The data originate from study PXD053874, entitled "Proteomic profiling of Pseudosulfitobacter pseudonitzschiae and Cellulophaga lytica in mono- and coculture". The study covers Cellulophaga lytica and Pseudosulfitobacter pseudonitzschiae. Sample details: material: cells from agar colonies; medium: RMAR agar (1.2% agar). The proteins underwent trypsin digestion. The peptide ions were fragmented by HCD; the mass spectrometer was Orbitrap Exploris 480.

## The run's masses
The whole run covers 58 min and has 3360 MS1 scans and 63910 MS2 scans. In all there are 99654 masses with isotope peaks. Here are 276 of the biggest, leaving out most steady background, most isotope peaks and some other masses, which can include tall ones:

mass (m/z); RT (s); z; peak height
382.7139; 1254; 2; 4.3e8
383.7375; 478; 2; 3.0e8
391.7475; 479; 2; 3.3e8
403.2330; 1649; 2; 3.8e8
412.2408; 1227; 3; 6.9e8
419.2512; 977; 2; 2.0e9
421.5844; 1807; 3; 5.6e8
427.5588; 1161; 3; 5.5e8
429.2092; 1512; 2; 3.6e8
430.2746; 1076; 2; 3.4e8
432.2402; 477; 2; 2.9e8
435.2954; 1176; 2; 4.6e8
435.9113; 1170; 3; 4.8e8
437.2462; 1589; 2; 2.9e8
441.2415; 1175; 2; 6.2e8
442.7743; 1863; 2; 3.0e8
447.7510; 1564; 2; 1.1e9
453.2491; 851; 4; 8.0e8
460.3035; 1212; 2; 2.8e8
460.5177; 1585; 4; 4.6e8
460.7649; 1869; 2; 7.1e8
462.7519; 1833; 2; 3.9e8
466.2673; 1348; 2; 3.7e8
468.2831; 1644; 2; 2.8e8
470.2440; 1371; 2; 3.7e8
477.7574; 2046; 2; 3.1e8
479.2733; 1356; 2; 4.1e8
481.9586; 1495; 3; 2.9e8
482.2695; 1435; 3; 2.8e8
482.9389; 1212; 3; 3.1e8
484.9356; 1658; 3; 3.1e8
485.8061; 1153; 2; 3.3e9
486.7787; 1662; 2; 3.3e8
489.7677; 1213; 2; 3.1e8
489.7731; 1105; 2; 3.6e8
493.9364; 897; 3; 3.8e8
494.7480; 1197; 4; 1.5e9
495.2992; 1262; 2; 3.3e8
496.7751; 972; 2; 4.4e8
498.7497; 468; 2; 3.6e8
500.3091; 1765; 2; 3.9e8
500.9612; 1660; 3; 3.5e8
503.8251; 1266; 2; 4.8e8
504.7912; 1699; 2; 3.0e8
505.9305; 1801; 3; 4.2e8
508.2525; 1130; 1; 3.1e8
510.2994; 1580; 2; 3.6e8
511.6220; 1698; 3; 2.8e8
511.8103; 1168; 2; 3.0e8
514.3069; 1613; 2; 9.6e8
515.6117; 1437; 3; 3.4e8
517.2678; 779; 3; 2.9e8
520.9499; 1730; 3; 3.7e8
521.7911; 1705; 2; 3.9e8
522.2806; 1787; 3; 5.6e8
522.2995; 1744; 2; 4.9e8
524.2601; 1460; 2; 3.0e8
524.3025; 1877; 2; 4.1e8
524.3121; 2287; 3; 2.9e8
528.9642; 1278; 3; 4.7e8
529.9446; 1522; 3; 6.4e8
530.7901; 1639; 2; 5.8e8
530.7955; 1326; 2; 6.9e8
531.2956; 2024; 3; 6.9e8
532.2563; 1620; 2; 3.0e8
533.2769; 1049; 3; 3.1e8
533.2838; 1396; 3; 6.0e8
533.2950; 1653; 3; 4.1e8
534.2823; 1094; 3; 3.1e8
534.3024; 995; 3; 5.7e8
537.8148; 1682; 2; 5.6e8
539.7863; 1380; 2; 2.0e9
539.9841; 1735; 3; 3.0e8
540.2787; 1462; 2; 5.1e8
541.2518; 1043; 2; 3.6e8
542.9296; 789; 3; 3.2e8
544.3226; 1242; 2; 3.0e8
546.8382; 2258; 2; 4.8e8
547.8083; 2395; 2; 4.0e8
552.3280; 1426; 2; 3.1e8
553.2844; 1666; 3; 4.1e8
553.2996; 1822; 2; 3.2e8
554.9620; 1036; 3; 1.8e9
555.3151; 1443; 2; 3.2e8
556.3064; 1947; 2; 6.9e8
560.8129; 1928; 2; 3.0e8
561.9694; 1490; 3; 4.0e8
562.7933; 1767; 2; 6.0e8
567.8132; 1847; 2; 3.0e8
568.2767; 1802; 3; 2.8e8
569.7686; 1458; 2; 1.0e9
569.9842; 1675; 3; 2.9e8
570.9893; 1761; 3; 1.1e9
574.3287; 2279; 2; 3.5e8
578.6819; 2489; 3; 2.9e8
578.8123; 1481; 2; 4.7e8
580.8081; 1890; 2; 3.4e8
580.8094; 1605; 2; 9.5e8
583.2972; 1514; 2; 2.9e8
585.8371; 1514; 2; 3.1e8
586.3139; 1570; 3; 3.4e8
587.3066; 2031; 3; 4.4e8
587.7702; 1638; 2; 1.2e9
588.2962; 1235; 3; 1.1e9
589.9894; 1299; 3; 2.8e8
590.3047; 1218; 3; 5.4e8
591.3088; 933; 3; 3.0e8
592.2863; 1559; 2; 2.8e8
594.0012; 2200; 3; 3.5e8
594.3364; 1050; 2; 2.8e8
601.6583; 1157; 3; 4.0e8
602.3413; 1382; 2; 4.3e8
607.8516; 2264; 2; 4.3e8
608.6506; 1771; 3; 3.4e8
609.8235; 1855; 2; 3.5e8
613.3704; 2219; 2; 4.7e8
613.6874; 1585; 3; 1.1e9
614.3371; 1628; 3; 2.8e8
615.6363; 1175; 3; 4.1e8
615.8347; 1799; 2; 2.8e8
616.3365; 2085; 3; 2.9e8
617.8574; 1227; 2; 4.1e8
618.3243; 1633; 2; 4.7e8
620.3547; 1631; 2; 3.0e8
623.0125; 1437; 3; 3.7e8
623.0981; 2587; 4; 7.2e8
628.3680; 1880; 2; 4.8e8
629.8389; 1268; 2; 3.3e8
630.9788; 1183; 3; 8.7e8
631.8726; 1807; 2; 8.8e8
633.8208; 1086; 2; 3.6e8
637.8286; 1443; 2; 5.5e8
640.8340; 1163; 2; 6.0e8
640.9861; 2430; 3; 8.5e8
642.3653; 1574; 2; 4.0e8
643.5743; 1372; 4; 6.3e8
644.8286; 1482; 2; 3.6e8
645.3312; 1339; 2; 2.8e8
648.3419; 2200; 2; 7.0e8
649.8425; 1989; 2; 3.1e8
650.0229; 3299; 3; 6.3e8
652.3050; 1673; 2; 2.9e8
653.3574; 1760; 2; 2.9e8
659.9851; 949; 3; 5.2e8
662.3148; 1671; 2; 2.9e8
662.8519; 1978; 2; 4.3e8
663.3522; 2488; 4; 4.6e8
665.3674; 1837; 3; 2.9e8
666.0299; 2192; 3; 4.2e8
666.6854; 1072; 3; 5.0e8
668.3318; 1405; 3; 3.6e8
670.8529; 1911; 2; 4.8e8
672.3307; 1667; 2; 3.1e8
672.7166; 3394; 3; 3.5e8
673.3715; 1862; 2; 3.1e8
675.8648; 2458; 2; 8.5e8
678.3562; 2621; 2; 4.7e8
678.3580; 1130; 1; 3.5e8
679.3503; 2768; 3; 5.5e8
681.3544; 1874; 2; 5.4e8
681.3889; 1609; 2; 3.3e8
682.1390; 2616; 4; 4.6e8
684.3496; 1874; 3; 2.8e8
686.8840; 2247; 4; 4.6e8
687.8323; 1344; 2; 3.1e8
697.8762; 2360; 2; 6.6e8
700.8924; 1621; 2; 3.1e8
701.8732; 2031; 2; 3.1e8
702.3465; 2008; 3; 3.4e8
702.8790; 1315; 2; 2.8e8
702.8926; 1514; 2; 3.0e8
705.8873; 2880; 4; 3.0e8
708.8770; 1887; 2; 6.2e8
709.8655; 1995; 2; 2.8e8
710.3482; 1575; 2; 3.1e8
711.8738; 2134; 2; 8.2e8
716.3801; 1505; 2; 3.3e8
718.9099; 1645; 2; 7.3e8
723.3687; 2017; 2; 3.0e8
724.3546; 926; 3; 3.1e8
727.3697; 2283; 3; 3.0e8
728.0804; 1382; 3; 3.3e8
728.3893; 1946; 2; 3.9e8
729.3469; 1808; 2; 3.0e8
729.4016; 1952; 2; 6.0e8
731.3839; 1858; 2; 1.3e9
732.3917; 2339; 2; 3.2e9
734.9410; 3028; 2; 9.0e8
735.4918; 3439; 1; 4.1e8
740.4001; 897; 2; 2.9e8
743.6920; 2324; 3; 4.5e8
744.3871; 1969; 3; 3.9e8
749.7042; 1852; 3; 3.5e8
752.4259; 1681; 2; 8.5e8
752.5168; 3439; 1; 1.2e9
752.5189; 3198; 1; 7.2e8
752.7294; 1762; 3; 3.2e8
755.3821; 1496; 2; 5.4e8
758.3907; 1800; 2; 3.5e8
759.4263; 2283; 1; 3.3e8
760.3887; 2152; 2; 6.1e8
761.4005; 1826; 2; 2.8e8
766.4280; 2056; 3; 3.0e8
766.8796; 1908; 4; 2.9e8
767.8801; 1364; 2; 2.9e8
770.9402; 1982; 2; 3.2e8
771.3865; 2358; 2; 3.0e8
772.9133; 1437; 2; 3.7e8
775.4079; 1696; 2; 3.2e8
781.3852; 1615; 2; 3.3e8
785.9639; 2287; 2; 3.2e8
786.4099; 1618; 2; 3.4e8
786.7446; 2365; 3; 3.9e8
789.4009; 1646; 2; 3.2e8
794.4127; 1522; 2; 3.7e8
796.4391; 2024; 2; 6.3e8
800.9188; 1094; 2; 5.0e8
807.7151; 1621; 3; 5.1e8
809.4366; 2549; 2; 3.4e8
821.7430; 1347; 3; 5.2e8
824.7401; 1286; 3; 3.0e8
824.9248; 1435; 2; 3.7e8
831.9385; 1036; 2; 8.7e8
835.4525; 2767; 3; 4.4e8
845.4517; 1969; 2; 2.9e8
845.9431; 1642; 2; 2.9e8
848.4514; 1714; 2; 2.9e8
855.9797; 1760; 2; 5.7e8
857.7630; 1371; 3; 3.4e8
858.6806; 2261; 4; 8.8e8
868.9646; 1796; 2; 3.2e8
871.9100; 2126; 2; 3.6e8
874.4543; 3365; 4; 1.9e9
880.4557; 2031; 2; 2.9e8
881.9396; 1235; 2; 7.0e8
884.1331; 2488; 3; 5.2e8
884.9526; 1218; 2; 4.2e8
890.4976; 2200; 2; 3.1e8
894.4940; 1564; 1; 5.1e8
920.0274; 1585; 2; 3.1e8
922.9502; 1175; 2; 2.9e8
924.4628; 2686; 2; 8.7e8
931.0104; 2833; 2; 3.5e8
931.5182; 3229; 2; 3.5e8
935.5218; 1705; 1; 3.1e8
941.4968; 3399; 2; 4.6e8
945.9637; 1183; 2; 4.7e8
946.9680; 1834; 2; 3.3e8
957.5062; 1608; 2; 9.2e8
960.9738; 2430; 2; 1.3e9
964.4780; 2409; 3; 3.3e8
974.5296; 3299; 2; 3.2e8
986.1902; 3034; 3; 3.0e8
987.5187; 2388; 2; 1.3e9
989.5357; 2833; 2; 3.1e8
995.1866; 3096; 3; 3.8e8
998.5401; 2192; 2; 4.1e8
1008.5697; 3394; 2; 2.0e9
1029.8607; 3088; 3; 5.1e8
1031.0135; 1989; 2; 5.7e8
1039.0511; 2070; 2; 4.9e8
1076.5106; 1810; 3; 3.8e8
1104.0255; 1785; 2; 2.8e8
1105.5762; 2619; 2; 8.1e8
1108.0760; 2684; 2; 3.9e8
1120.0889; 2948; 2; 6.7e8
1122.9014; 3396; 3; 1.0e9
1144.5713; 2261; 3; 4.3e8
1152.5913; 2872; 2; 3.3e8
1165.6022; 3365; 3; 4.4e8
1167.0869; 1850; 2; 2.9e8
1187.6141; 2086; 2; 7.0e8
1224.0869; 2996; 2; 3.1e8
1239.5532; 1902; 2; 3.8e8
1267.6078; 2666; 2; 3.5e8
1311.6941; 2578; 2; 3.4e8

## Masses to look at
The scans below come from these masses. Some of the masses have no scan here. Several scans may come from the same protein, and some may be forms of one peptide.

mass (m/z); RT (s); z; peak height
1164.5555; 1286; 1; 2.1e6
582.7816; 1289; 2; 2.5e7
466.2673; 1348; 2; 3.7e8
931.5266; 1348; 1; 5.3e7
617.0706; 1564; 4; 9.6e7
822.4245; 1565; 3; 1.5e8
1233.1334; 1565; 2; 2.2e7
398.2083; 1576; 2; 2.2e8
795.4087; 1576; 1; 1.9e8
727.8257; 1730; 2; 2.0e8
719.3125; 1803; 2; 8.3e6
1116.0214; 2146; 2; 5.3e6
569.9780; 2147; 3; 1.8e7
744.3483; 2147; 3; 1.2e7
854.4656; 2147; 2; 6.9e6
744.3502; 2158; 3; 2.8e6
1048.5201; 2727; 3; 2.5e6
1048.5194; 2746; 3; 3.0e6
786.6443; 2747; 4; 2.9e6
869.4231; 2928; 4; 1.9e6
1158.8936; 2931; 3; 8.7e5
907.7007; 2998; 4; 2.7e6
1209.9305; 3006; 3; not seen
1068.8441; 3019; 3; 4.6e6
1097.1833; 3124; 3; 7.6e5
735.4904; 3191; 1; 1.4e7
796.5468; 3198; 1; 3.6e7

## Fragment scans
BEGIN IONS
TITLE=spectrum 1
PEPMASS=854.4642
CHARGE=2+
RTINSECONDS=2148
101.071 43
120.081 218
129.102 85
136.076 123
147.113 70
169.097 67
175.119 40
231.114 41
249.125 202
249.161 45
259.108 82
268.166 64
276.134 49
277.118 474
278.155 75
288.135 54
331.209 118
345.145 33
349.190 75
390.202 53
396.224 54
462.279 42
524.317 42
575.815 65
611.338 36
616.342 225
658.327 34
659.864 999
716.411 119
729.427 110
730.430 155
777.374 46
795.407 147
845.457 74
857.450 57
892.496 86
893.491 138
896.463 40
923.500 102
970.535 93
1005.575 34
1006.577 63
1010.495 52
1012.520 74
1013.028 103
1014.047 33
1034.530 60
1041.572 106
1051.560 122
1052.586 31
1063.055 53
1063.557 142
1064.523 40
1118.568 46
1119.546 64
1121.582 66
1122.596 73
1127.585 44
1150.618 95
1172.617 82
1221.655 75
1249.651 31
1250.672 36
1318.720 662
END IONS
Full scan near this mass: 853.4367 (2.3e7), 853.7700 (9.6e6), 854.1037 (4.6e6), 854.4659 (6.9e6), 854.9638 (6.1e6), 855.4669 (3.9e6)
Interpretation: EFIPAVQKGFEIAMK - 0.99
Protein: Elongation factor G (fusA, F0REZ0)
Marked peaks:
101.071  imm(Q)
120.081  imm(F)
129.102  y1-H2O
147.113  y1
169.097  int(PA)
249.125  a2
259.108  b2-H2O
268.166  int(PAV)
277.118  b2
278.155  y2
349.190  y3
390.202  b3
396.224  int(PAVQ)
462.279  y4
524.317  int(PAVQK)
575.815  y10++
611.338  y11++
659.864  y12++
716.411  y13++
795.407  y7
845.457  parent-H2O++
923.500  y8
970.535  b9
1034.530  y9-NH3
1051.560  y9
1221.655  y11
1318.720  y12

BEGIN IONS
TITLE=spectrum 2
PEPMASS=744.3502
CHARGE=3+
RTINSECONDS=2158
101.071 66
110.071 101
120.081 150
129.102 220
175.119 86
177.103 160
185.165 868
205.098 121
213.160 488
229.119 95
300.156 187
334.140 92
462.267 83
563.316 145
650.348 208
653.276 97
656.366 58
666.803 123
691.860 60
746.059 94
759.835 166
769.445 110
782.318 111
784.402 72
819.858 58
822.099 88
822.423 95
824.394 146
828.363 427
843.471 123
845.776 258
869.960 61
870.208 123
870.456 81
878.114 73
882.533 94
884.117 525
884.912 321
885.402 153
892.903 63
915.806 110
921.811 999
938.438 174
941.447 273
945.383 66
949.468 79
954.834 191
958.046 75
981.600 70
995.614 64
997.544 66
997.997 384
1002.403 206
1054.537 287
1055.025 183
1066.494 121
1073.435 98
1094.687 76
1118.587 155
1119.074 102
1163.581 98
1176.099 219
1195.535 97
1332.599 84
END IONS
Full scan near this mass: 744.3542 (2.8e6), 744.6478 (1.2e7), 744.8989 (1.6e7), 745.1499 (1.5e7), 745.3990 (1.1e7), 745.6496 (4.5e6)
Interpretation: GFEIAMKNGPLAGYEMDTMR - 0.90
Protein: Elongation factor G (fusA, F0REZ0)
Marked peaks:
120.081  imm(F)
175.119  y1
177.103  a2
205.098  b2
334.140  b3
653.276  y5
782.318  y6
892.903  y16++
945.383  y7
1002.403  y8
1073.435  y9

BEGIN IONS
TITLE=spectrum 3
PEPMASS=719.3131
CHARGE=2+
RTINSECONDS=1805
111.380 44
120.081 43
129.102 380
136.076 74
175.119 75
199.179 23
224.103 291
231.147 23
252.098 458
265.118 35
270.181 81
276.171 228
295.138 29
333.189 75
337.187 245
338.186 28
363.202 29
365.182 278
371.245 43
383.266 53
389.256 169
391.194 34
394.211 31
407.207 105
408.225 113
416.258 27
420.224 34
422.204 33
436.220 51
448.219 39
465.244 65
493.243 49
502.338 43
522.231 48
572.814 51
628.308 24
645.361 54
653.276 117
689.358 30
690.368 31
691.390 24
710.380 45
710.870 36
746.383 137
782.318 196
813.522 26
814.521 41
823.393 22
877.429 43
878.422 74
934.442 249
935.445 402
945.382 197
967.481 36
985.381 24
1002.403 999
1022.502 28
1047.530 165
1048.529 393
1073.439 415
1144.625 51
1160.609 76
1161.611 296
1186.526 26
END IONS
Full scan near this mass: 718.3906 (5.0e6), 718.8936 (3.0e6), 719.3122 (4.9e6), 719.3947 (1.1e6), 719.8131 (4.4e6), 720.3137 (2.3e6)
Compared with scan 2, this peptide measures about 793.42 Da lighter. Shared peaks include scan 2's y1, y5, y6, y7, y8 and y9.
Interpretation: N(-17.03)GPLAGYEMDTMR - 0.70
Protein: Elongation factor G (fusA, F0REZ0), if the peptide is right
Marked peaks:
136.076  imm(Y)
175.119  y1
224.103  a3
252.098  b3
337.187  a4
365.182  b4
407.207  y3
408.225  a5
436.220  b5
465.244  a6
493.243  b6
522.231  y4
653.276  y5
782.318  y6
945.382  y7
985.381  y8-NH3
1002.403  y8
1073.439  y9
1186.526  y10

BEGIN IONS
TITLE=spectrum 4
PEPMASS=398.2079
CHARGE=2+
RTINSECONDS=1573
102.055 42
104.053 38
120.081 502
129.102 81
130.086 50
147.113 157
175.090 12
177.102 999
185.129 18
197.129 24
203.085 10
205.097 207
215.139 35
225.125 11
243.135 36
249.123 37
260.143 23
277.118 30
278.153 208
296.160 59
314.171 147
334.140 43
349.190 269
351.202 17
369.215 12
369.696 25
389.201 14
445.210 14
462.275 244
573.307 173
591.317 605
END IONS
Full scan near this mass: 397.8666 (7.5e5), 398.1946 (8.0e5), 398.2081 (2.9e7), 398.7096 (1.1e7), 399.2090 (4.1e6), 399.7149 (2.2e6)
Relative to scan 1, this peptide measures about 912.51 Da lighter. The peaks in common include scan 1's y1, y2, y3 and y4.
Interpretation: GFEIAMK - 0.99
Protein: Elongation factor G (fusA, F0REZ0)
Marked peaks:
102.055  imm(E)
104.053  imm(M)
120.081  imm(F)
129.102  y1-H2O
130.086  y1-NH3
147.113  y1
175.090  int(AM-CO)
177.102  a2
185.129  int(IA)
203.085  int(AM)
205.097  b2
215.139  int(EI-CO)
225.125  int(EI-H2O)
243.135  int(EI)
249.123  int(FE-CO)
260.143  y2-H2O
277.118  int(FE)
278.153  y2
296.160  y5++
314.171  int(EIA)
334.140  b3
349.190  y3
369.696  y6++
389.201  parent-H2O++
445.210  int(EIAM)
462.275  y4
573.307  y5-H2O
591.317  y5

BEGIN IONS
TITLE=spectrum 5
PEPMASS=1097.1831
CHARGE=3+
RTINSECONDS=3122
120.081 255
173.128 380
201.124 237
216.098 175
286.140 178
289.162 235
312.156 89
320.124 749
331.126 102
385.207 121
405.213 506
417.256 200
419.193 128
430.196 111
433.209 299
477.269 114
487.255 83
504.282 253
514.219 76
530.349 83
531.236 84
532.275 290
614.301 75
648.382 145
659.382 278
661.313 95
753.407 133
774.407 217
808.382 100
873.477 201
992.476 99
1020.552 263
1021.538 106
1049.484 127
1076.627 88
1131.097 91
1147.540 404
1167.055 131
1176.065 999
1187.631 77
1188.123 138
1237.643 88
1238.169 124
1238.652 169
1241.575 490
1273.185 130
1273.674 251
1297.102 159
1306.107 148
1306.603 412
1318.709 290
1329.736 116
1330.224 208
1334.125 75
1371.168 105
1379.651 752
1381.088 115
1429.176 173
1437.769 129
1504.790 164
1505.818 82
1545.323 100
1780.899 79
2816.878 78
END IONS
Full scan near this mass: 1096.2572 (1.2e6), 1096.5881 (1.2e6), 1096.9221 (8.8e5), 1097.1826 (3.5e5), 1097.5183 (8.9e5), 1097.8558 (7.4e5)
Interpretation: FGDIVFEMGPVDSDFEGEGLQFVDEIKGGR - 0.99
Protein: Elongation factor G (fusA, F0REZ0)
Marked peaks:
120.081  imm(F)
286.140  int(GDI)
289.162  y3
312.156  int(PVD)
320.124  b3
385.207  int(GDIV)
405.213  a4
417.256  y4
433.209  b4
504.282  a5
530.349  y5
532.275  b5
659.382  y6
774.407  y7
808.382  b7
873.477  y8
1020.552  y9
1049.484  y19++
1147.540  y21++
1167.055  y22-H2O++
1176.065  y22++
1241.575  y23++
1297.102  y24-H2O++
1306.107  y24++
1306.603  y24++ M+1
1318.709  y12
1379.651  y25++
1429.176  y26++
1504.790  y14
1780.899  y16

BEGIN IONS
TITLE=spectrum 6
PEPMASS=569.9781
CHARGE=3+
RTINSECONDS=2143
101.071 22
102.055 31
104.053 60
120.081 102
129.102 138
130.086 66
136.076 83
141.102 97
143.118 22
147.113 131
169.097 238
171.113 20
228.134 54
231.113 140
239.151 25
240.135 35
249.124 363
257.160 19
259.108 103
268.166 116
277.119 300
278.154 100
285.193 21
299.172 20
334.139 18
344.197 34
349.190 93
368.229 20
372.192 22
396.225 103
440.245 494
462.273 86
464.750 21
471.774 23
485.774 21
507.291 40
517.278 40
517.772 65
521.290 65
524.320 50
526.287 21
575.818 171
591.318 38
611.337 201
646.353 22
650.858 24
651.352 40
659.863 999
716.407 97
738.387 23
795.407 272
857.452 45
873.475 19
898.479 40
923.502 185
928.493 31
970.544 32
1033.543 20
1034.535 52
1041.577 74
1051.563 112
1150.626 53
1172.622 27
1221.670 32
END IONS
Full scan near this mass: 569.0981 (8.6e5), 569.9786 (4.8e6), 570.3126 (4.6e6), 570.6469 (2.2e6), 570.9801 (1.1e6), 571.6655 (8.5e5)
Same neutral mass as scan 1, at another charge and at about the same time. Shared peaks include that scan's y7, y8, y9, y10++, y11, y11++, y12++ and y13++.
Interpretation: EFIPAVQKGFEIAMK - 0.99
Protein: Elongation factor G (fusA, F0REZ0)
Marked peaks:
101.071  imm(Q)
102.055  a1
104.053  imm(M)
120.081  imm(F)
129.102  y1-H2O
130.086  y1-NH3
141.102  int(PA-CO)
143.118  int(AV-CO)
147.113  y1
169.097  int(PA)
171.113  int(AV)
228.134  int(VQ)
249.124  a2
257.160  int(QK)
259.108  b2-H2O
268.166  int(PAV)
277.119  b2
278.154  y2
299.172  int(AVQ)
334.139  int(GFE)
349.190  y3
372.192  b3-H2O
396.225  int(PAVQ)
440.245  y12+++
462.273  y4
485.774  b9++
517.278  y9-H2O++
517.772  y9-NH3++
524.320  int(PAVQK)
526.287  y9++
575.818  y10++
591.318  y5
611.337  y11++
650.858  y12-H2O++
651.352  y12-NH3++
659.863  y12++
716.407  y13++
738.387  y6
795.407  y7
923.502  y8
970.544  b9
1033.543  y9-H2O
1034.535  y9-NH3
1051.563  y9
1150.626  y10
1221.670  y11

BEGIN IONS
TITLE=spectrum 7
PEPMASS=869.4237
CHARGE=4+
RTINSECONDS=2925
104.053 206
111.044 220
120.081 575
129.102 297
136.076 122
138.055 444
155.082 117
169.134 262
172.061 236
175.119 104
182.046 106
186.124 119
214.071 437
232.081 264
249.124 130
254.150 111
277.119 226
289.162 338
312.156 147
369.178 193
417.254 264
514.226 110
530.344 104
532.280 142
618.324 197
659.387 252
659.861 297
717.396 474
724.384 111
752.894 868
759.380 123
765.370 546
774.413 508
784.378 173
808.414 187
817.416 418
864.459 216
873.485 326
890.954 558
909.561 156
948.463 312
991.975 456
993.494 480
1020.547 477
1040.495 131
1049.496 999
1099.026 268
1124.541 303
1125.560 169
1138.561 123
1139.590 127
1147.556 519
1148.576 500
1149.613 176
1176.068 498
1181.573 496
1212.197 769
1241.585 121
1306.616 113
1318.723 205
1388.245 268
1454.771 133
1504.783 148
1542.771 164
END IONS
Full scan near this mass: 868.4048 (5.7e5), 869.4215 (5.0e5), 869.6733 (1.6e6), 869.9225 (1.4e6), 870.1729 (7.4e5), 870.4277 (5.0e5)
Relative to scan 5, this peptide measures about 185.14 Da heavier. Recurring here: scan 5's y8, y9, y12, y14, y19++, y21++, y22++ and y23++.
Interpretation: GKFGDIVFEMGPVDSDFEGEGLQFVDEIKGGR - 0.99
Protein: Elongation factor G (fusA, F0REZ0)
Marked peaks:
104.053  imm(M)
120.081  imm(F)
155.082  int(GP)
175.119  y1
186.124  b2
249.124  int(FE-CO)
254.150  int(GPV)
277.119  int(FE)
289.162  y3
312.156  int(PVD)
369.178  int(GPVD)
417.254  y4
530.344  y5
618.324  b6
659.387  y6
659.861  y12++
717.396  b7
724.384  y13++
752.894  y14++
765.370  y21+++
774.413  y7
784.378  y22+++
808.414  y15-H2O++
817.416  y15++
864.459  b8
873.485  y8
890.954  y16++
948.463  y17++
991.975  y18++
993.494  b9
1020.547  y9
1040.495  y19-H2O++
1049.496  y19++
1099.026  y20++
1124.541  b10
1138.561  y21-H2O++
1147.556  y21++
1176.068  y22++
1181.573  b11
1241.585  y23++
1318.723  y12
1504.783  y14

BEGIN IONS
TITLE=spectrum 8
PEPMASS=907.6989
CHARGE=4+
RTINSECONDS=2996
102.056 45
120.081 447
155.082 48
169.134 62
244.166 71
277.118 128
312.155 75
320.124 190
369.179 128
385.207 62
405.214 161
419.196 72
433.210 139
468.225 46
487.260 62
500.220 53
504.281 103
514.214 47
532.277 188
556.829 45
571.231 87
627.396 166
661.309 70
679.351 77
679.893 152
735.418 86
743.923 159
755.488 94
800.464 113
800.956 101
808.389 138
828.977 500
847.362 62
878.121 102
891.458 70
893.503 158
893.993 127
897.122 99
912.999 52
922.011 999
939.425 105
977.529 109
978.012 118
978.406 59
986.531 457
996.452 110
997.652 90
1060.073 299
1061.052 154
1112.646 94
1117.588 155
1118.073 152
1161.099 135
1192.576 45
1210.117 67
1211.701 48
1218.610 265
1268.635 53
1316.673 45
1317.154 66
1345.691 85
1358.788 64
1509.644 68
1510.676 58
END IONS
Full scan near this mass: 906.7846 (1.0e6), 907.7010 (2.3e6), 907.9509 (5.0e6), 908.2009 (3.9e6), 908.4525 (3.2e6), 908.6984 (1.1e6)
Relative to scan 5, the neutral mass is about 338.24 Da heavier. Recurring here: scan 5's b3, b4, b5 and b7. Shifted by that mass: that scan's y3 to 627.396 (y6 here), y4 to 755.488 (y7 here), y7 to 1112.646 (y10 here), y8 to 1211.701 (y11 here), y9 to 1358.788 (y12 here).
Interpretation: FGDIVFEMGPVDSDFEGEGLQFVDEIKGGRIPK - 0.99
Protein: Elongation factor G (fusA, F0REZ0)
Marked peaks:
102.056  imm(E)
120.081  imm(F)
155.082  int(GP)
244.166  y2
277.118  int(FE)
312.155  int(PVD)
320.124  b3
369.179  int(GPVD)
385.207  int(GDIV)
405.214  a4
433.210  b4
504.281  a5
514.214  int(PVDSD)
532.277  b5
556.829  y10++
627.396  y6
679.351  b6
679.893  y12++
735.418  y13-NH3++
743.923  y13++
755.488  y7
800.464  y14++
808.389  b7
828.977  y15++
878.121  y24+++
893.503  y16++
897.122  y25+++
912.999  y17-H2O++
922.011  y17++
939.425  b8
977.529  y18-H2O++
978.012  y18-NH3++
986.531  y18++
996.452  b9
1060.073  y19++
1112.646  y10
1117.588  y20++
1161.099  y21++
1192.576  b11
1211.701  y11
1218.610  y22++
1316.673  y24++
1358.788  y12
1509.644  b14

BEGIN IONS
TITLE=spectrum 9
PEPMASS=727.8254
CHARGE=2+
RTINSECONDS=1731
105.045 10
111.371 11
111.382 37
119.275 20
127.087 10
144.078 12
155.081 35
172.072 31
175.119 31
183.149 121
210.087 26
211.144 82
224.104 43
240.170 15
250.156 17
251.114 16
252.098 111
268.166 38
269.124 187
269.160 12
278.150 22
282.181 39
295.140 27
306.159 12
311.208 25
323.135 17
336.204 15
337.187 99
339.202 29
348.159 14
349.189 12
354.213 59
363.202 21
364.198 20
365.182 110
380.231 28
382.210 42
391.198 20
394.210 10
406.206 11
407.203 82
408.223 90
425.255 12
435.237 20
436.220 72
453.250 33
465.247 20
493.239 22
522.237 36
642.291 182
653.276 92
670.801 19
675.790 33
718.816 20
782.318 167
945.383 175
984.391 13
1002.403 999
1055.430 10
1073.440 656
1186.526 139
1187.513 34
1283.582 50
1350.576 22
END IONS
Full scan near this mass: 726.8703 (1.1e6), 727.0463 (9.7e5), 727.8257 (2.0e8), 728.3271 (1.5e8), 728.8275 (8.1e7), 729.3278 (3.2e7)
Compared with scan 2, the neutral mass is about 776.39 Da lighter. Shared peaks include that scan's y1, y5, y6, y7, y8 and y9.
Interpretation: NGPLAGYEMDTMR - 0.99
Protein: Elongation factor G (fusA, F0REZ0)
Marked peaks:
127.087  int(GP-CO)
144.078  a2
155.081  int(GP)
172.072  b2
175.119  y1
183.149  int(PL-CO)
211.144  int(PL)
251.114  b3-H2O
252.098  b3-NH3
268.166  int(GPL)
269.124  b3
282.181  int(PLA)
306.159  y2
339.202  int(GPLA)
354.213  a4
364.198  b4-H2O
365.182  b4-NH3
382.210  b4
407.203  y3
425.255  a5
435.237  b5-H2O
436.220  b5-NH3
453.250  b5
493.239  b6-NH3
522.237  y4
642.291  y11++
653.276  y5
670.801  y12++
718.816  parent-H2O++
782.318  y6
945.383  y7
984.391  y8-H2O
1002.403  y8
1055.430  y9-H2O
1073.440  y9
1186.526  y10
1283.582  y11

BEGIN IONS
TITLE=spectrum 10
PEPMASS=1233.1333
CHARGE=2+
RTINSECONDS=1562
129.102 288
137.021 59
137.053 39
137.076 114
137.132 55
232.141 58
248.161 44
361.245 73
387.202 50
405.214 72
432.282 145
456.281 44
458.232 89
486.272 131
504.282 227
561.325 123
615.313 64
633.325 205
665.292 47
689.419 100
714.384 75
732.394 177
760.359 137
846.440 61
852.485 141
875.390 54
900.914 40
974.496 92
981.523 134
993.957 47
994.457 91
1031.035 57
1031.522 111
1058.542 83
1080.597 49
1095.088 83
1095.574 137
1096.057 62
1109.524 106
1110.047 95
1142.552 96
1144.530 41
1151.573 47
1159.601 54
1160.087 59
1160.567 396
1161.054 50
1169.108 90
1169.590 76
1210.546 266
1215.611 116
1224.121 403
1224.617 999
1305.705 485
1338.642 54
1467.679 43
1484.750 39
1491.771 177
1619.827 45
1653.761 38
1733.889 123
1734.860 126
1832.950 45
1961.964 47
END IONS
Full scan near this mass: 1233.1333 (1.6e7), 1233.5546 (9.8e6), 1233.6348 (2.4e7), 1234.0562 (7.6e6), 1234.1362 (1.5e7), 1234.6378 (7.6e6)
Interpretation: EFKVEVNQGEPQVEYKEALTK - 0.99
Protein: Elongation factor G (fusA, F0REZ0)
Marked peaks:
129.102  y1-H2O
248.161  y2
361.245  y3
387.202  b3-H2O
405.214  b3
432.282  y4
456.281  int(KVEV)
486.272  b4-H2O
504.282  b4
561.325  y5
615.313  b5-H2O
633.325  b5
689.419  y6
714.384  b6-H2O
732.394  b6
846.440  b7
852.485  y7
974.496  b8
981.523  y8
1031.035  y18++
1031.522  b9
1080.597  y9
1095.088  y19++
1142.552  b10-H2O
1151.573  b20-NH3++
1159.601  y20-H2O++
1160.087  b20++
1160.567  b10
1224.121  parent-H2O++
1224.617  parent-NH3++
1305.705  y11
1484.750  b13
1491.771  y13
1619.827  y14
1733.889  y15
1832.950  y16
1961.964  y17
Probable second peptide in the scan: FTTEWFGEEKPTHDNSTPEGR (2+), giving y2 232.141, b5 665.292, y7 760.359, y8 875.390, y11 1210.546, y12 1338.642, y13 1467.679, y15 1653.761

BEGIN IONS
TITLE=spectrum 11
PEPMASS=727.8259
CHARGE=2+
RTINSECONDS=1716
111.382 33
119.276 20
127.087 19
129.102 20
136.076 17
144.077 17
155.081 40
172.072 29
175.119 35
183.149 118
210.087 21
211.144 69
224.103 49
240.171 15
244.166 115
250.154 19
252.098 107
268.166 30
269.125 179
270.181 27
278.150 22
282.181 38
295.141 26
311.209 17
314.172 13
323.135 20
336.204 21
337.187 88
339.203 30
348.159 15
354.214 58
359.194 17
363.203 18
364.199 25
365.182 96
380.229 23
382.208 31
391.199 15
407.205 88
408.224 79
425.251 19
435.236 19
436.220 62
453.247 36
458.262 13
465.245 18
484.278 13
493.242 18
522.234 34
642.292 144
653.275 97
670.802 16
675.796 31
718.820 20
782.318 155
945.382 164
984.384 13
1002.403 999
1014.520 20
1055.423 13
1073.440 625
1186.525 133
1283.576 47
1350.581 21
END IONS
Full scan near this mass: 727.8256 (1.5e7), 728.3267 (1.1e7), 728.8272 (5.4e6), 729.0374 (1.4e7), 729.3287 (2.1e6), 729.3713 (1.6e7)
Same precursor as scan 9 and at about the same time. The peaks in common include that scan's y6, y7, y8, y9, y10, y11, y11++ and y12++.
Interpretation: NGPLAGYEMDTMR - 0.99
Protein: Elongation factor G (fusA, F0REZ0)
Marked peaks:
127.087  int(GP-CO)
136.076  imm(Y)
144.077  a2
155.081  int(GP)
172.072  b2
175.119  y1
183.149  int(PL-CO)
211.144  int(PL)
252.098  b3-NH3
268.166  int(GPL)
269.125  b3
282.181  int(PLA)
339.203  int(GPLA)
354.214  a4
364.199  b4-H2O
365.182  b4-NH3
382.208  b4
407.205  y3
425.251  a5
435.236  b5-H2O
436.220  b5-NH3
453.247  b5
493.242  b6-NH3
522.234  y4
642.292  y11++
653.275  y5
670.802  y12++
718.820  parent-H2O++
782.318  y6
945.382  y7
984.384  y8-H2O
1002.403  y8
1055.423  y9-H2O
1073.440  y9
1186.525  y10
1283.576  y11

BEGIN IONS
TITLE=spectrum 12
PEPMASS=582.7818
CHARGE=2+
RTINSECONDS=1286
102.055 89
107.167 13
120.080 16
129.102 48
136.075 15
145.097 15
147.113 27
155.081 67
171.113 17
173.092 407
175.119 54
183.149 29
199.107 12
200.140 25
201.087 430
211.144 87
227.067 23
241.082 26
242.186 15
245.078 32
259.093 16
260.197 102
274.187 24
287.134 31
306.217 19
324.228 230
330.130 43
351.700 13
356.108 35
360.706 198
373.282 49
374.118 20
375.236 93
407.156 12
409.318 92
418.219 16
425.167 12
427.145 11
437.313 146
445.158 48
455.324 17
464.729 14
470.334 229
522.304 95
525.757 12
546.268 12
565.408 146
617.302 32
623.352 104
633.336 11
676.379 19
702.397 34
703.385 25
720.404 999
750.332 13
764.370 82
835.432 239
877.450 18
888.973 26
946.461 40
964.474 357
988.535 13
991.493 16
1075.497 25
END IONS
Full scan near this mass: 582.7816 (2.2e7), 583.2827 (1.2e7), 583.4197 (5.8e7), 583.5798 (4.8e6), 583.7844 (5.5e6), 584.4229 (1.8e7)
Interpretation: AEEDPTFTVR - 0.99
Protein: Elongation factor G (fusA, F0REZ0)
Marked peaks:
102.055  imm(E)
120.080  imm(F)
171.113  int(PT-CO)
173.092  a2
175.119  y1
199.107  int(PT)
201.087  b2
227.067  int(ED-H2O)
241.082  int(EE-H2O)
245.078  int(ED)
259.093  int(EE)
274.187  y2
330.130  b3
351.700  y6-H2O++
356.108  int(EED-H2O)
360.706  y6++
374.118  int(EED)
375.236  y3
418.219  y7++
427.145  b4-H2O
445.158  b4
522.304  y4
623.352  y5
702.397  y6-H2O
720.404  y6
835.432  y7
946.461  y8-H2O
964.474  y8
1075.497  y9-H2O

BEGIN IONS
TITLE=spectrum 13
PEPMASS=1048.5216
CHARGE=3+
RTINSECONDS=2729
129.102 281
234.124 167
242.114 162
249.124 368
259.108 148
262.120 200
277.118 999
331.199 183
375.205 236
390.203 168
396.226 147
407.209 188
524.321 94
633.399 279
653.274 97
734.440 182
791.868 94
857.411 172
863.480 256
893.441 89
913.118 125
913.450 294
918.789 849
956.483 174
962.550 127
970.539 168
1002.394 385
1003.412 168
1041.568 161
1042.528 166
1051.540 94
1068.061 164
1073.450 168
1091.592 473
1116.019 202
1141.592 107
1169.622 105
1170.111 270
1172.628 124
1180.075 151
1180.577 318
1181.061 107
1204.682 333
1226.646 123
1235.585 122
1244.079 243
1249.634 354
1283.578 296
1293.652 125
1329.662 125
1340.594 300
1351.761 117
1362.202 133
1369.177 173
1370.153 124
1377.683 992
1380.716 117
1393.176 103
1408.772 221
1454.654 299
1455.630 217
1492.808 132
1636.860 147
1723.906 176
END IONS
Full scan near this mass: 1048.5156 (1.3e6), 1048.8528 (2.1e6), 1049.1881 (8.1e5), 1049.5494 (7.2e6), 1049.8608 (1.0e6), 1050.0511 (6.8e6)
Against scan 2, the neutral mass is about 912.51 Da heavier. Recurring here: scan 2's y5, y8 and y9.
Interpretation: EFIPAVQKGFEIAMKNGPLAGYEMDTMR - 0.99
Protein: Elongation factor G (fusA, F0REZ0)
Marked peaks:
249.124  a2
259.108  b2-H2O
277.118  b2
390.203  b3
396.226  int(PAVQ)
407.209  y3
524.321  int(PAVQK)
653.274  y5
791.868  y14++
918.789  y25+++
956.483  y26+++
970.539  b9
1002.394  y8
1042.528  parent-H2O+++
1073.450  y9
1091.592  b21-NH3++
1116.019  y20++
1172.628  b22-H2O++
1180.075  y21++
1180.577  y21++ M+1
1235.585  y22-NH3++
1244.079  y22++
1283.578  y11
1293.652  y23++
1340.594  y12
1369.177  b25++
1377.683  y25++
1454.654  y13

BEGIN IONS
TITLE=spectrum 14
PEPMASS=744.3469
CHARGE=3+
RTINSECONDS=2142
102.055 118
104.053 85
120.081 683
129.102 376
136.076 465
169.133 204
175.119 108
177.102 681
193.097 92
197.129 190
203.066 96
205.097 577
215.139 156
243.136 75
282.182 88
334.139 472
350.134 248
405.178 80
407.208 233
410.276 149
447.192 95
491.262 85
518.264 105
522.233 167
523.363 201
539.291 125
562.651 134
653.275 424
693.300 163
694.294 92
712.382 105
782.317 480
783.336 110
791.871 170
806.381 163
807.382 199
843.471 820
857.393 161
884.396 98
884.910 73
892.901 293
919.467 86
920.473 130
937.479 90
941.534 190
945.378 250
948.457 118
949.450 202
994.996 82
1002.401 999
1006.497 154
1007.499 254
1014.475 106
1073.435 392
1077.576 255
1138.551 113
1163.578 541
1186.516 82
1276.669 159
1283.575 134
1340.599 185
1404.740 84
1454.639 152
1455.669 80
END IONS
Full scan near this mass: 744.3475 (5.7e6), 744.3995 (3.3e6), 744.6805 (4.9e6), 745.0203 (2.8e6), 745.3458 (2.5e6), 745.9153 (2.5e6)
Same precursor as scan 2 and at about the same time. Recurring here: that scan's b3, y1, y5, y6, y7, y8, y9 and y16++.
Interpretation: GFEIAMKNGPLAGYEMDTMR - 0.99
Protein: Elongation factor G (fusA, F0REZ0)
Marked peaks:
102.055  imm(E)
104.053  imm(M)
120.081  imm(F)
136.076  imm(Y)
175.119  y1
177.102  a2
205.097  b2
215.139  int(EI-CO)
243.136  int(EI)
282.182  int(PLA)
334.139  b3
350.134  int(GYE)
407.208  y3
518.264  b5
522.233  y4
653.275  y5
782.317  y6
791.871  y14++
857.393  y15++
884.396  y16-NH3++
892.901  y16++
945.378  y7
948.457  b9
949.450  y17++
1002.401  y8
1073.435  y9
1186.516  y10
1283.575  y11
1340.599  y12
1454.639  y13

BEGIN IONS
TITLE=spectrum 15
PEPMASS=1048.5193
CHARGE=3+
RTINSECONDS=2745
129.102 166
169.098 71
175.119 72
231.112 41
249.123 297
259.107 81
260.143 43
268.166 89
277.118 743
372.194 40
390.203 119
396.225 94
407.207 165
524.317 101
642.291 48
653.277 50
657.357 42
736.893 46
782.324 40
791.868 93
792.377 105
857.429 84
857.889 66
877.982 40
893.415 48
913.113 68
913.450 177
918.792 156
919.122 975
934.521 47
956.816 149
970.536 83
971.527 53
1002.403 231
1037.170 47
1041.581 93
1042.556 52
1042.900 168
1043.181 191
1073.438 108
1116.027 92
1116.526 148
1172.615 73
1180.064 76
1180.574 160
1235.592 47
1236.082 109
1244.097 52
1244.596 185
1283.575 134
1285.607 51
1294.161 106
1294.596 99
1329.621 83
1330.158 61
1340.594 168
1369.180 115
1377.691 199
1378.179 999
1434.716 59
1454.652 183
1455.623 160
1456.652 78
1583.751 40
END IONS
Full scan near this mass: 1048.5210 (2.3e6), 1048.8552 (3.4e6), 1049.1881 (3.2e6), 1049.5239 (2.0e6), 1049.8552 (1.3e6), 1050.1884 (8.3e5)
The same precursor as scan 13 and at about the same time. The peaks in common include that scan's y12, y13, y14++, y20++, y21++, y22++, y25++ and y25+++.
Interpretation: EFIPAVQKGFEIAMKNGPLAGYEMDTMR - 0.99
Protein: Elongation factor G (fusA, F0REZ0)
Marked peaks:
175.119  y1
249.123  a2
259.107  b2-H2O
268.166  int(PAV)
277.118  b2
372.194  b3-H2O
390.203  b3
396.225  int(PAVQ)
407.207  y3
524.317  int(PAVQK)
642.291  y11++
653.277  y5
657.357  b6
782.324  y6
791.868  y14++
792.377  y14++ M+1
918.792  y25+++
970.536  b9
1002.403  y8
1073.438  y9
1116.027  y20++
1116.526  y20++ M+1
1172.615  b22-H2O++
1180.064  y21++
1180.574  y21++ M+1
1235.592  y22-NH3++
1244.097  y22++
1283.575  y11
1340.594  y12
1369.180  b25++
1377.691  y25++
1454.652  y13

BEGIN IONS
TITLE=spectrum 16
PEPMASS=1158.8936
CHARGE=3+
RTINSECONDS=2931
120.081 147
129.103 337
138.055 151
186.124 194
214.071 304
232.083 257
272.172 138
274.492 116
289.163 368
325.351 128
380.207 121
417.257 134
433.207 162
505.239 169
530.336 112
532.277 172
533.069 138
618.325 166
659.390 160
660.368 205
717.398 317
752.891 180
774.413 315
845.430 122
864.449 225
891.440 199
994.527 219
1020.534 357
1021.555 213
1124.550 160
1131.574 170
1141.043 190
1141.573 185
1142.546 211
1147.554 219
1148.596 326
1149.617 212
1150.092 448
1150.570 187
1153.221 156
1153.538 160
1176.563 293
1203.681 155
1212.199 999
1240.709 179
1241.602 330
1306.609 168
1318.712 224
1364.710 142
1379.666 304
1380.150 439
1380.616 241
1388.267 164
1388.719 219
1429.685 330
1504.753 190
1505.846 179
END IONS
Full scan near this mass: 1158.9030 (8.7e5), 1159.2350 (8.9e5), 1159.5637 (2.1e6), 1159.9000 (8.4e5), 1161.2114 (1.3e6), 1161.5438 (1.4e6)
The same neutral mass as scan 7, in a different charge state and at about the same time. The peaks in common include that scan's y6, y7, y9, y12, y14, y14++, y21++ and y23++.
Interpretation: GKFGDIVFEMGPVDSDFEGEGLQFVDEIKGGR - 0.99
Protein: Elongation factor G (fusA, F0REZ0)
Marked peaks:
120.081  imm(F)
186.124  b2
289.163  y3
417.257  y4
433.207  int(FGDI)
505.239  b5
530.336  y5
618.325  b6
659.390  y6
717.398  b7
752.891  y14++
774.413  y7
864.449  b8
1020.534  y9
1124.550  b10
1131.574  y10-NH3
1147.554  y21++
1148.596  y10
1153.221  parent-NH3+++
1241.602  y23++
1318.712  y12
1504.753  y14

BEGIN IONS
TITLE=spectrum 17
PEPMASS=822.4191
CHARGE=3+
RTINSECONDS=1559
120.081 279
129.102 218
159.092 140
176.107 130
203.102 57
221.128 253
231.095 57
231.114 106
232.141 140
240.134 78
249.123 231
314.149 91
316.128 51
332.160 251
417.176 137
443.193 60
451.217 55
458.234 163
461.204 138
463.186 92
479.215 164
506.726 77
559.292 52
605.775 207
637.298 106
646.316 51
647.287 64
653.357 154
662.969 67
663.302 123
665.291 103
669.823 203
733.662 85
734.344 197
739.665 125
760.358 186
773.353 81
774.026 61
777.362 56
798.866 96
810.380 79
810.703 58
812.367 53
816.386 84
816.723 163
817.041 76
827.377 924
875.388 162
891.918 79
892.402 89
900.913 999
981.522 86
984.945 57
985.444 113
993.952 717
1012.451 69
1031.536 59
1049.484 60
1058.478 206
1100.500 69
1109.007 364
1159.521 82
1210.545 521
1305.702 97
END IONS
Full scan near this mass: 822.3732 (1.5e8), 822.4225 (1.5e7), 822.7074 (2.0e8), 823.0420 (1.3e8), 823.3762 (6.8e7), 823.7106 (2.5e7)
Interpretation: EFKVEVNQGEPQVEYKEALTK - 0.60
Protein: Elongation factor G (fusA, F0REZ0), if the peptide is right
Marked peaks:
120.081  imm(F)
129.102  y1-H2O
249.123  a2
653.357  y11++
798.866  b14-NH3++
981.522  y8
1305.702  y11
Probable second peptide in the scan: FTTEWFGEEKPTHDNSTPEGR (3+), giving y2 232.141, y4 458.234, b4 479.215, y6 646.316, b5 665.291, y7 760.358, y8 875.388, y9 1012.451, y11 1210.545

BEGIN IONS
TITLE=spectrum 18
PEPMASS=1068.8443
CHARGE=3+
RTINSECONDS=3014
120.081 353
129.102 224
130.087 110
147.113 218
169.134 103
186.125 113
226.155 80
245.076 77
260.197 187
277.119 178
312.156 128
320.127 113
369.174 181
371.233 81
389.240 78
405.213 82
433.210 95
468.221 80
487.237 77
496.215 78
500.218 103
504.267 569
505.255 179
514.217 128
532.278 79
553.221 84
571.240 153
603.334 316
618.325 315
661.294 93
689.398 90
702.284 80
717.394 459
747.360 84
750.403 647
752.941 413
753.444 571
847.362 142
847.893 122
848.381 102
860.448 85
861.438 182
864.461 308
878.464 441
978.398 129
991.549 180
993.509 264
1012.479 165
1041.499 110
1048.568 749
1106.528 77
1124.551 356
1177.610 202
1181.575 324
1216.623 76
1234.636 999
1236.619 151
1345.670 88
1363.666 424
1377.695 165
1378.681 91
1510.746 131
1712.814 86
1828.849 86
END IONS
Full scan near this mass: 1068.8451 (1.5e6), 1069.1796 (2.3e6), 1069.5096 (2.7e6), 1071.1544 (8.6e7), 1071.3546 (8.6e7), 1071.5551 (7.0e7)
Against scan 16, this peptide measures about 270.15 Da lighter. Shared peaks include that scan's b2, b6, b7, b8 and b10. Shifted by that mass: scan 16's y4 to 147.113 (y1 here), y6 to 389.240 (y3 here), y7 to 504.267 (y4 here), y9 to 750.403 (y6 here), y10 to 878.464 (y7 here).
Interpretation: GKFGDIVFEMGPVDSDFEGEGLQFVDEIK - 0.99
Protein: Elongation factor G (fusA, F0REZ0)
Marked peaks:
120.081  imm(F)
129.102  y1-H2O
130.087  y1-NH3
147.113  y1
186.125  b2
245.076  int(DE)
260.197  y2
277.119  int(FE)
312.156  int(PVD)
320.127  int(FGD)
371.233  y3-H2O
389.240  y3
433.210  int(FGDI)
487.237  b5-H2O
504.267  y4
514.217  int(PVDSD)
603.334  y5
618.325  b6
689.398  a7
717.394  b7
747.360  y13-NH3++
750.403  y6
847.893  b16++
848.381  y15-NH3++
860.448  y7-H2O
861.438  y7-NH3
864.461  b8
878.464  y7
991.549  y8
993.509  b9
1012.479  y18++
1048.568  y9
1124.551  b10
1177.610  y10
1181.575  b11
1216.623  y11-H2O
1234.636  y11
1345.670  y12-H2O
1363.666  y12
1377.695  b13
1510.746  y13
1712.814  y15

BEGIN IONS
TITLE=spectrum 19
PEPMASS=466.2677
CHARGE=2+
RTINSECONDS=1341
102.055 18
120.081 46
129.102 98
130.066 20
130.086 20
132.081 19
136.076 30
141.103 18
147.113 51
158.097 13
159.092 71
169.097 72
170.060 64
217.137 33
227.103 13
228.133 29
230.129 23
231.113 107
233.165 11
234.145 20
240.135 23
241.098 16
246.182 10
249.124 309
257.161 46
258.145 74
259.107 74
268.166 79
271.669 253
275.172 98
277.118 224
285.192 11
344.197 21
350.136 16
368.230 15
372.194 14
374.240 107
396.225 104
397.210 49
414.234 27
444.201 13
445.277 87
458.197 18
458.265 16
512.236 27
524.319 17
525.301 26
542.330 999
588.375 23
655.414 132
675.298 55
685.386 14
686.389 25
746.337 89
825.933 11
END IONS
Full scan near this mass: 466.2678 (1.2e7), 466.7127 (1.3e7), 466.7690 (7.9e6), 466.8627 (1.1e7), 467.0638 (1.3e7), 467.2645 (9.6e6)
Against scan 6, the neutral mass is about 776.39 Da lighter. The peaks in common include that scan's b2 and y1. Shifted by that mass, divided by the ion's charge: scan 6's y9 to 275.172 (y2 here), y10 to 374.240 (y3 here), y11 to 445.277 (y4 here), y12++ to 271.669 (y5++ here).
Interpretation: EFIPAVQK - 0.99
Protein: Elongation factor G (fusA, F0REZ0)
Marked peaks:
102.055  a1
120.081  imm(F)
129.102  y1-H2O
130.086  y1-NH3
141.103  int(PA-CO)
147.113  y1
169.097  int(PA)
228.133  int(VQ)
249.124  a2
257.161  y2-H2O
258.145  y2-NH3
259.107  b2-H2O
268.166  int(PAV)
271.669  y5++
275.172  y2
277.118  b2
372.194  b3-H2O
374.240  y3
396.225  int(PAVQ)
445.277  y4
525.301  y5-NH3
542.330  y5
655.414  y6
Probable second peptide in the scan: WAYDYSK (2+), giving y2 234.145, y3 397.210, y4 512.236, y5 675.298, y6 746.337

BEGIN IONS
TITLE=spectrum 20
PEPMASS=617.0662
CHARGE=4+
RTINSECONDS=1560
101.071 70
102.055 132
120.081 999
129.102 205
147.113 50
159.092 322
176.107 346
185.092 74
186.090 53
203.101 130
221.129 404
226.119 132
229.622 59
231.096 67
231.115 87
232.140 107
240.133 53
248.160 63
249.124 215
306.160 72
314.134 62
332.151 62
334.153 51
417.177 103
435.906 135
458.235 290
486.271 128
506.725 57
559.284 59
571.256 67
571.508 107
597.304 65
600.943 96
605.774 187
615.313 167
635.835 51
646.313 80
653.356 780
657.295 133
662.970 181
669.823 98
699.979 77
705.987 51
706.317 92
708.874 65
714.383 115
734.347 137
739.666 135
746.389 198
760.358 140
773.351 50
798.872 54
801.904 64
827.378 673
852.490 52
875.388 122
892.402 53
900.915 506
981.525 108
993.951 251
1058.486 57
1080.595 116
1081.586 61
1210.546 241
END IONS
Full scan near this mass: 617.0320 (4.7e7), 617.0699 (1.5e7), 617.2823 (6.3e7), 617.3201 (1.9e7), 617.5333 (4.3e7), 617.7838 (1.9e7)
The same neutral mass as scan 10, in a different charge state and at about the same time. Recurring here: that scan's y2, y7, y8 and y9.
Interpretation: EFKVEVNQGEPQVEYKEALTK - 0.90
Protein: Elongation factor G (fusA, F0REZ0)
Marked peaks:
101.071  imm(Q)
102.055  a1
120.081  imm(F)
129.102  y1-H2O
147.113  y1
248.160  y2
249.124  a2
435.906  y11+++
486.271  b4-H2O
615.313  b5-H2O
653.356  y11++
708.874  y12-H2O++
714.383  b6-H2O
746.389  y13++
798.872  b14-NH3++
801.904  y14-NH3++
852.490  y7
981.525  y8
1080.595  y9
Probable second peptide in the scan: FTTEWFGEEKPTHDNSTPEGR (4+), giving y2 232.140, y4 458.235, y5 559.284, y6 646.313, y7 760.358, y8 875.388, y11 1210.546

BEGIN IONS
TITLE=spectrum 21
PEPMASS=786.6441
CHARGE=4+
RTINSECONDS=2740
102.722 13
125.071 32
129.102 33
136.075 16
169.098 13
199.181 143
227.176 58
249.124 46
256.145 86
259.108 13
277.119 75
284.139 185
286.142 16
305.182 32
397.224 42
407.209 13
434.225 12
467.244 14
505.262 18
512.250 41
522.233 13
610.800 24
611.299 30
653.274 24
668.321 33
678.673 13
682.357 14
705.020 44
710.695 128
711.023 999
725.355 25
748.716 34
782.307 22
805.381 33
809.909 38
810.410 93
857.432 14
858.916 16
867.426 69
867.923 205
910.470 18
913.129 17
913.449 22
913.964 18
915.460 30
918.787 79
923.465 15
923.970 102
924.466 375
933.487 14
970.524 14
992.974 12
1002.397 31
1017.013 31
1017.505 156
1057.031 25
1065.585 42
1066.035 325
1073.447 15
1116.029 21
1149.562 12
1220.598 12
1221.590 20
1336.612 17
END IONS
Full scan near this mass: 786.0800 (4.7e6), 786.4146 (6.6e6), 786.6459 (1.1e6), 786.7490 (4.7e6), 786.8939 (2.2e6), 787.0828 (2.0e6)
The same neutral mass as scan 13, in a different charge state and at about the same time. Recurring here: that scan's b2, b9, y3, y5, y8, y9, y20++ and y25+++.
Interpretation: EFIPAVQKGFEIAMKNGPLAGYEMDTMR - 0.90
Protein: Elongation factor G (fusA, F0REZ0)
Marked peaks:
136.075  imm(Y)
249.124  a2
259.108  b2-H2O
277.119  b2
407.209  y3
522.233  y4
653.274  y5
782.307  y6
913.129  b25+++
918.787  y25+++
970.524  b9
1002.397  y8
1073.447  y9
1116.029  y20++
Probable second peptide in the scan: LLPWIDGLLDASEKHYAETGK (3+), giving b2 227.176, y3 305.182, y4 434.225, y5 505.262, y6 668.321, y7 805.381, y10 1149.562, y11 1220.598

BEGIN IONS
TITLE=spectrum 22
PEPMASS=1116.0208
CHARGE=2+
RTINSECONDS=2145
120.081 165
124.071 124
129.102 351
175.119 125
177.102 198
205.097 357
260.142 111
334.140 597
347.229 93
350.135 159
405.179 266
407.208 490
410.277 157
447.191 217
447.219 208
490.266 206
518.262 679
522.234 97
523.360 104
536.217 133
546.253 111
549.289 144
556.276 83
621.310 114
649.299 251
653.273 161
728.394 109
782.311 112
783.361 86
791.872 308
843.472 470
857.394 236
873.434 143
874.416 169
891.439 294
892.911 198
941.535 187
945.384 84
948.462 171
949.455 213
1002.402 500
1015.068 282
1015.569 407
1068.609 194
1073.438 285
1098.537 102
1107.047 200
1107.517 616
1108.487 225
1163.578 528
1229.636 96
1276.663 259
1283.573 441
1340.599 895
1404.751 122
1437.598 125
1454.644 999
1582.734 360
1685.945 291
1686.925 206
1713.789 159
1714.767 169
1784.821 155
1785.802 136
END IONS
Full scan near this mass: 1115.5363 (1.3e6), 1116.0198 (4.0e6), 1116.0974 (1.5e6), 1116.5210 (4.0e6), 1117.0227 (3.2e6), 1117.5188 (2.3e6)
Same neutral mass as scan 2, in a different charge state and at about the same time. Recurring here: that scan's b3, y1, y5, y6, y7, y8, y9 and y16++.
Interpretation: GFEIAMKNGPLAGYEMDTMR - 0.99
Protein: Elongation factor G (fusA, F0REZ0)
Marked peaks:
120.081  imm(F)
175.119  y1
177.102  a2
205.097  b2
260.142  int(MK)
334.140  b3
350.135  int(GYE)
407.208  y3
447.219  b4
490.266  a5
518.262  b5
522.234  y4
621.310  a6
649.299  b6
653.273  y5
782.311  y6
783.361  y14-NH3++
791.872  y14++
857.394  y15++
873.434  b8-H2O
874.416  b8-NH3
891.439  b8
892.911  y16++
945.384  y7
948.462  b9
949.455  y17++
1002.402  y8
1073.438  y9
1107.517  parent-NH3++
1229.636  b12
1283.573  y11
1340.599  y12
1437.598  y13-NH3
1454.644  y13
1582.734  y14
1713.789  y15
1784.821  y16

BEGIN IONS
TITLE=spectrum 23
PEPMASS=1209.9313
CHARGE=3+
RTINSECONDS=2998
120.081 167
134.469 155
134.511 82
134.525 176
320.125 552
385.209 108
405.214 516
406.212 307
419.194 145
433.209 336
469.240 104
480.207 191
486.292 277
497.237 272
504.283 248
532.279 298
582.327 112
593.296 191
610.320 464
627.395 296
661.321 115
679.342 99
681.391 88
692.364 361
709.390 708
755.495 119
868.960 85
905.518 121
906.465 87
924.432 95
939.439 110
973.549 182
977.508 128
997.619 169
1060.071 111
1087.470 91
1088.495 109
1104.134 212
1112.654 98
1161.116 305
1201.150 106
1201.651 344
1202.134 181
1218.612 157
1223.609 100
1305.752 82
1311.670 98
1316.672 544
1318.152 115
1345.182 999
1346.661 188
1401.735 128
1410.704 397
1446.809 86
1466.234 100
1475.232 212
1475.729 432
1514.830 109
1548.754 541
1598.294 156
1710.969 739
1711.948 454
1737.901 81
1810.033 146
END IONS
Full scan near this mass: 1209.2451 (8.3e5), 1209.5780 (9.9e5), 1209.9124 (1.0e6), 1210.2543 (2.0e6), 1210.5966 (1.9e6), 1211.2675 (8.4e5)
Same neutral mass as scan 8, at another charge and at about the same time. Shared peaks include scan 8's b6, b8, y6, y7, y10, y19++, y22++ and y24++.
Interpretation: FGDIVFEMGPVDSDFEGEGLQFVDEIKGGRIPK - 0.90
Protein: Elongation factor G (fusA, F0REZ0)
Marked peaks:
120.081  imm(F)
320.125  b3
385.209  int(GDIV)
405.214  a4
433.209  b4
504.283  a5
532.279  b5
627.395  y6
679.342  b6
755.495  y7
939.439  b8
997.619  y9
1060.071  y19++
1112.654  y10
1218.612  y22++
1316.672  y24++
1345.182  y25++
1410.704  y26++
1466.234  y27-H2O++
1475.232  y27++
1475.729  y27++ M+1
1548.754  y28++
1598.294  y29++

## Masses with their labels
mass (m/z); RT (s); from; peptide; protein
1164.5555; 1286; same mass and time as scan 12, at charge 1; AEEDPTFTVR; fusA
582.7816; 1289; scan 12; AEEDPTFTVR; fusA
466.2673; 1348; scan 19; EFIPAVQK; fusA
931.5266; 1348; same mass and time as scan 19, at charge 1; EFIPAVQK; fusA
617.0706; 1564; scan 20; EFKVEVNQGEPQVEYKEALTK; fusA
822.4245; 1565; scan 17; EFKVEVNQGEPQVEYKEALTK (uncertain); fusA, if the peptide is right
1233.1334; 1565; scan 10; EFKVEVNQGEPQVEYKEALTK; fusA
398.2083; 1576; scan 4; GFEIAMK; fusA
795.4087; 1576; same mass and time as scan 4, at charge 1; GFEIAMK; fusA
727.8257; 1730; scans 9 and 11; NGPLAGYEMDTMR; fusA
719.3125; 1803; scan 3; N(-17.03)GPLAGYEMDTMR (uncertain); fusA, if the peptide is right
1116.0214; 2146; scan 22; GFEIAMKNGPLAGYEMDTMR; fusA
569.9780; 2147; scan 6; EFIPAVQKGFEIAMK; fusA
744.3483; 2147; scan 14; GFEIAMKNGPLAGYEMDTMR; fusA
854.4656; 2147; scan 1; EFIPAVQKGFEIAMK; fusA
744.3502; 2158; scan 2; GFEIAMKNGPLAGYEMDTMR; fusA
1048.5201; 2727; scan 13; EFIPAVQKGFEIAMKNGPLAGYEMDTMR; fusA
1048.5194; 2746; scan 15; EFIPAVQKGFEIAMKNGPLAGYEMDTMR; fusA
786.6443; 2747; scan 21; EFIPAVQKGFEIAMKNGPLAGYEMDTMR; fusA
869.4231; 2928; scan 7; GKFGDIVFEMGPVDSDFEGEGLQFVDEIKGGR; fusA
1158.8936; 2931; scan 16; GKFGDIVFEMGPVDSDFEGEGLQFVDEIKGGR; fusA
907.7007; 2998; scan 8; FGDIVFEMGPVDSDFEGEGLQFVDEIKGGRIPK; fusA
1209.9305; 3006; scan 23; FGDIVFEMGPVDSDFEGEGLQFVDEIKGGRIPK; fusA
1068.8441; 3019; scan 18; GKFGDIVFEMGPVDSDFEGEGLQFVDEIK; fusA
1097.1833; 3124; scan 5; FGDIVFEMGPVDSDFEGEGLQFVDEIKGGR; fusA
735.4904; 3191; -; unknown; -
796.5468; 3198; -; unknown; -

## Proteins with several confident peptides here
- Scans 1, 2, 4, 5, 6, 7, 8, 9, 10, 11, 12, 13, 14, 15, 16, 18, 19, 20, 21, 22 and 23: 12 peptides of Elongation factor G (fusA, F0REZ0). These scans cover residues 443-452, 480-500 and 516-578 of its 710 residues. Scans 3 and 17 may belong here too.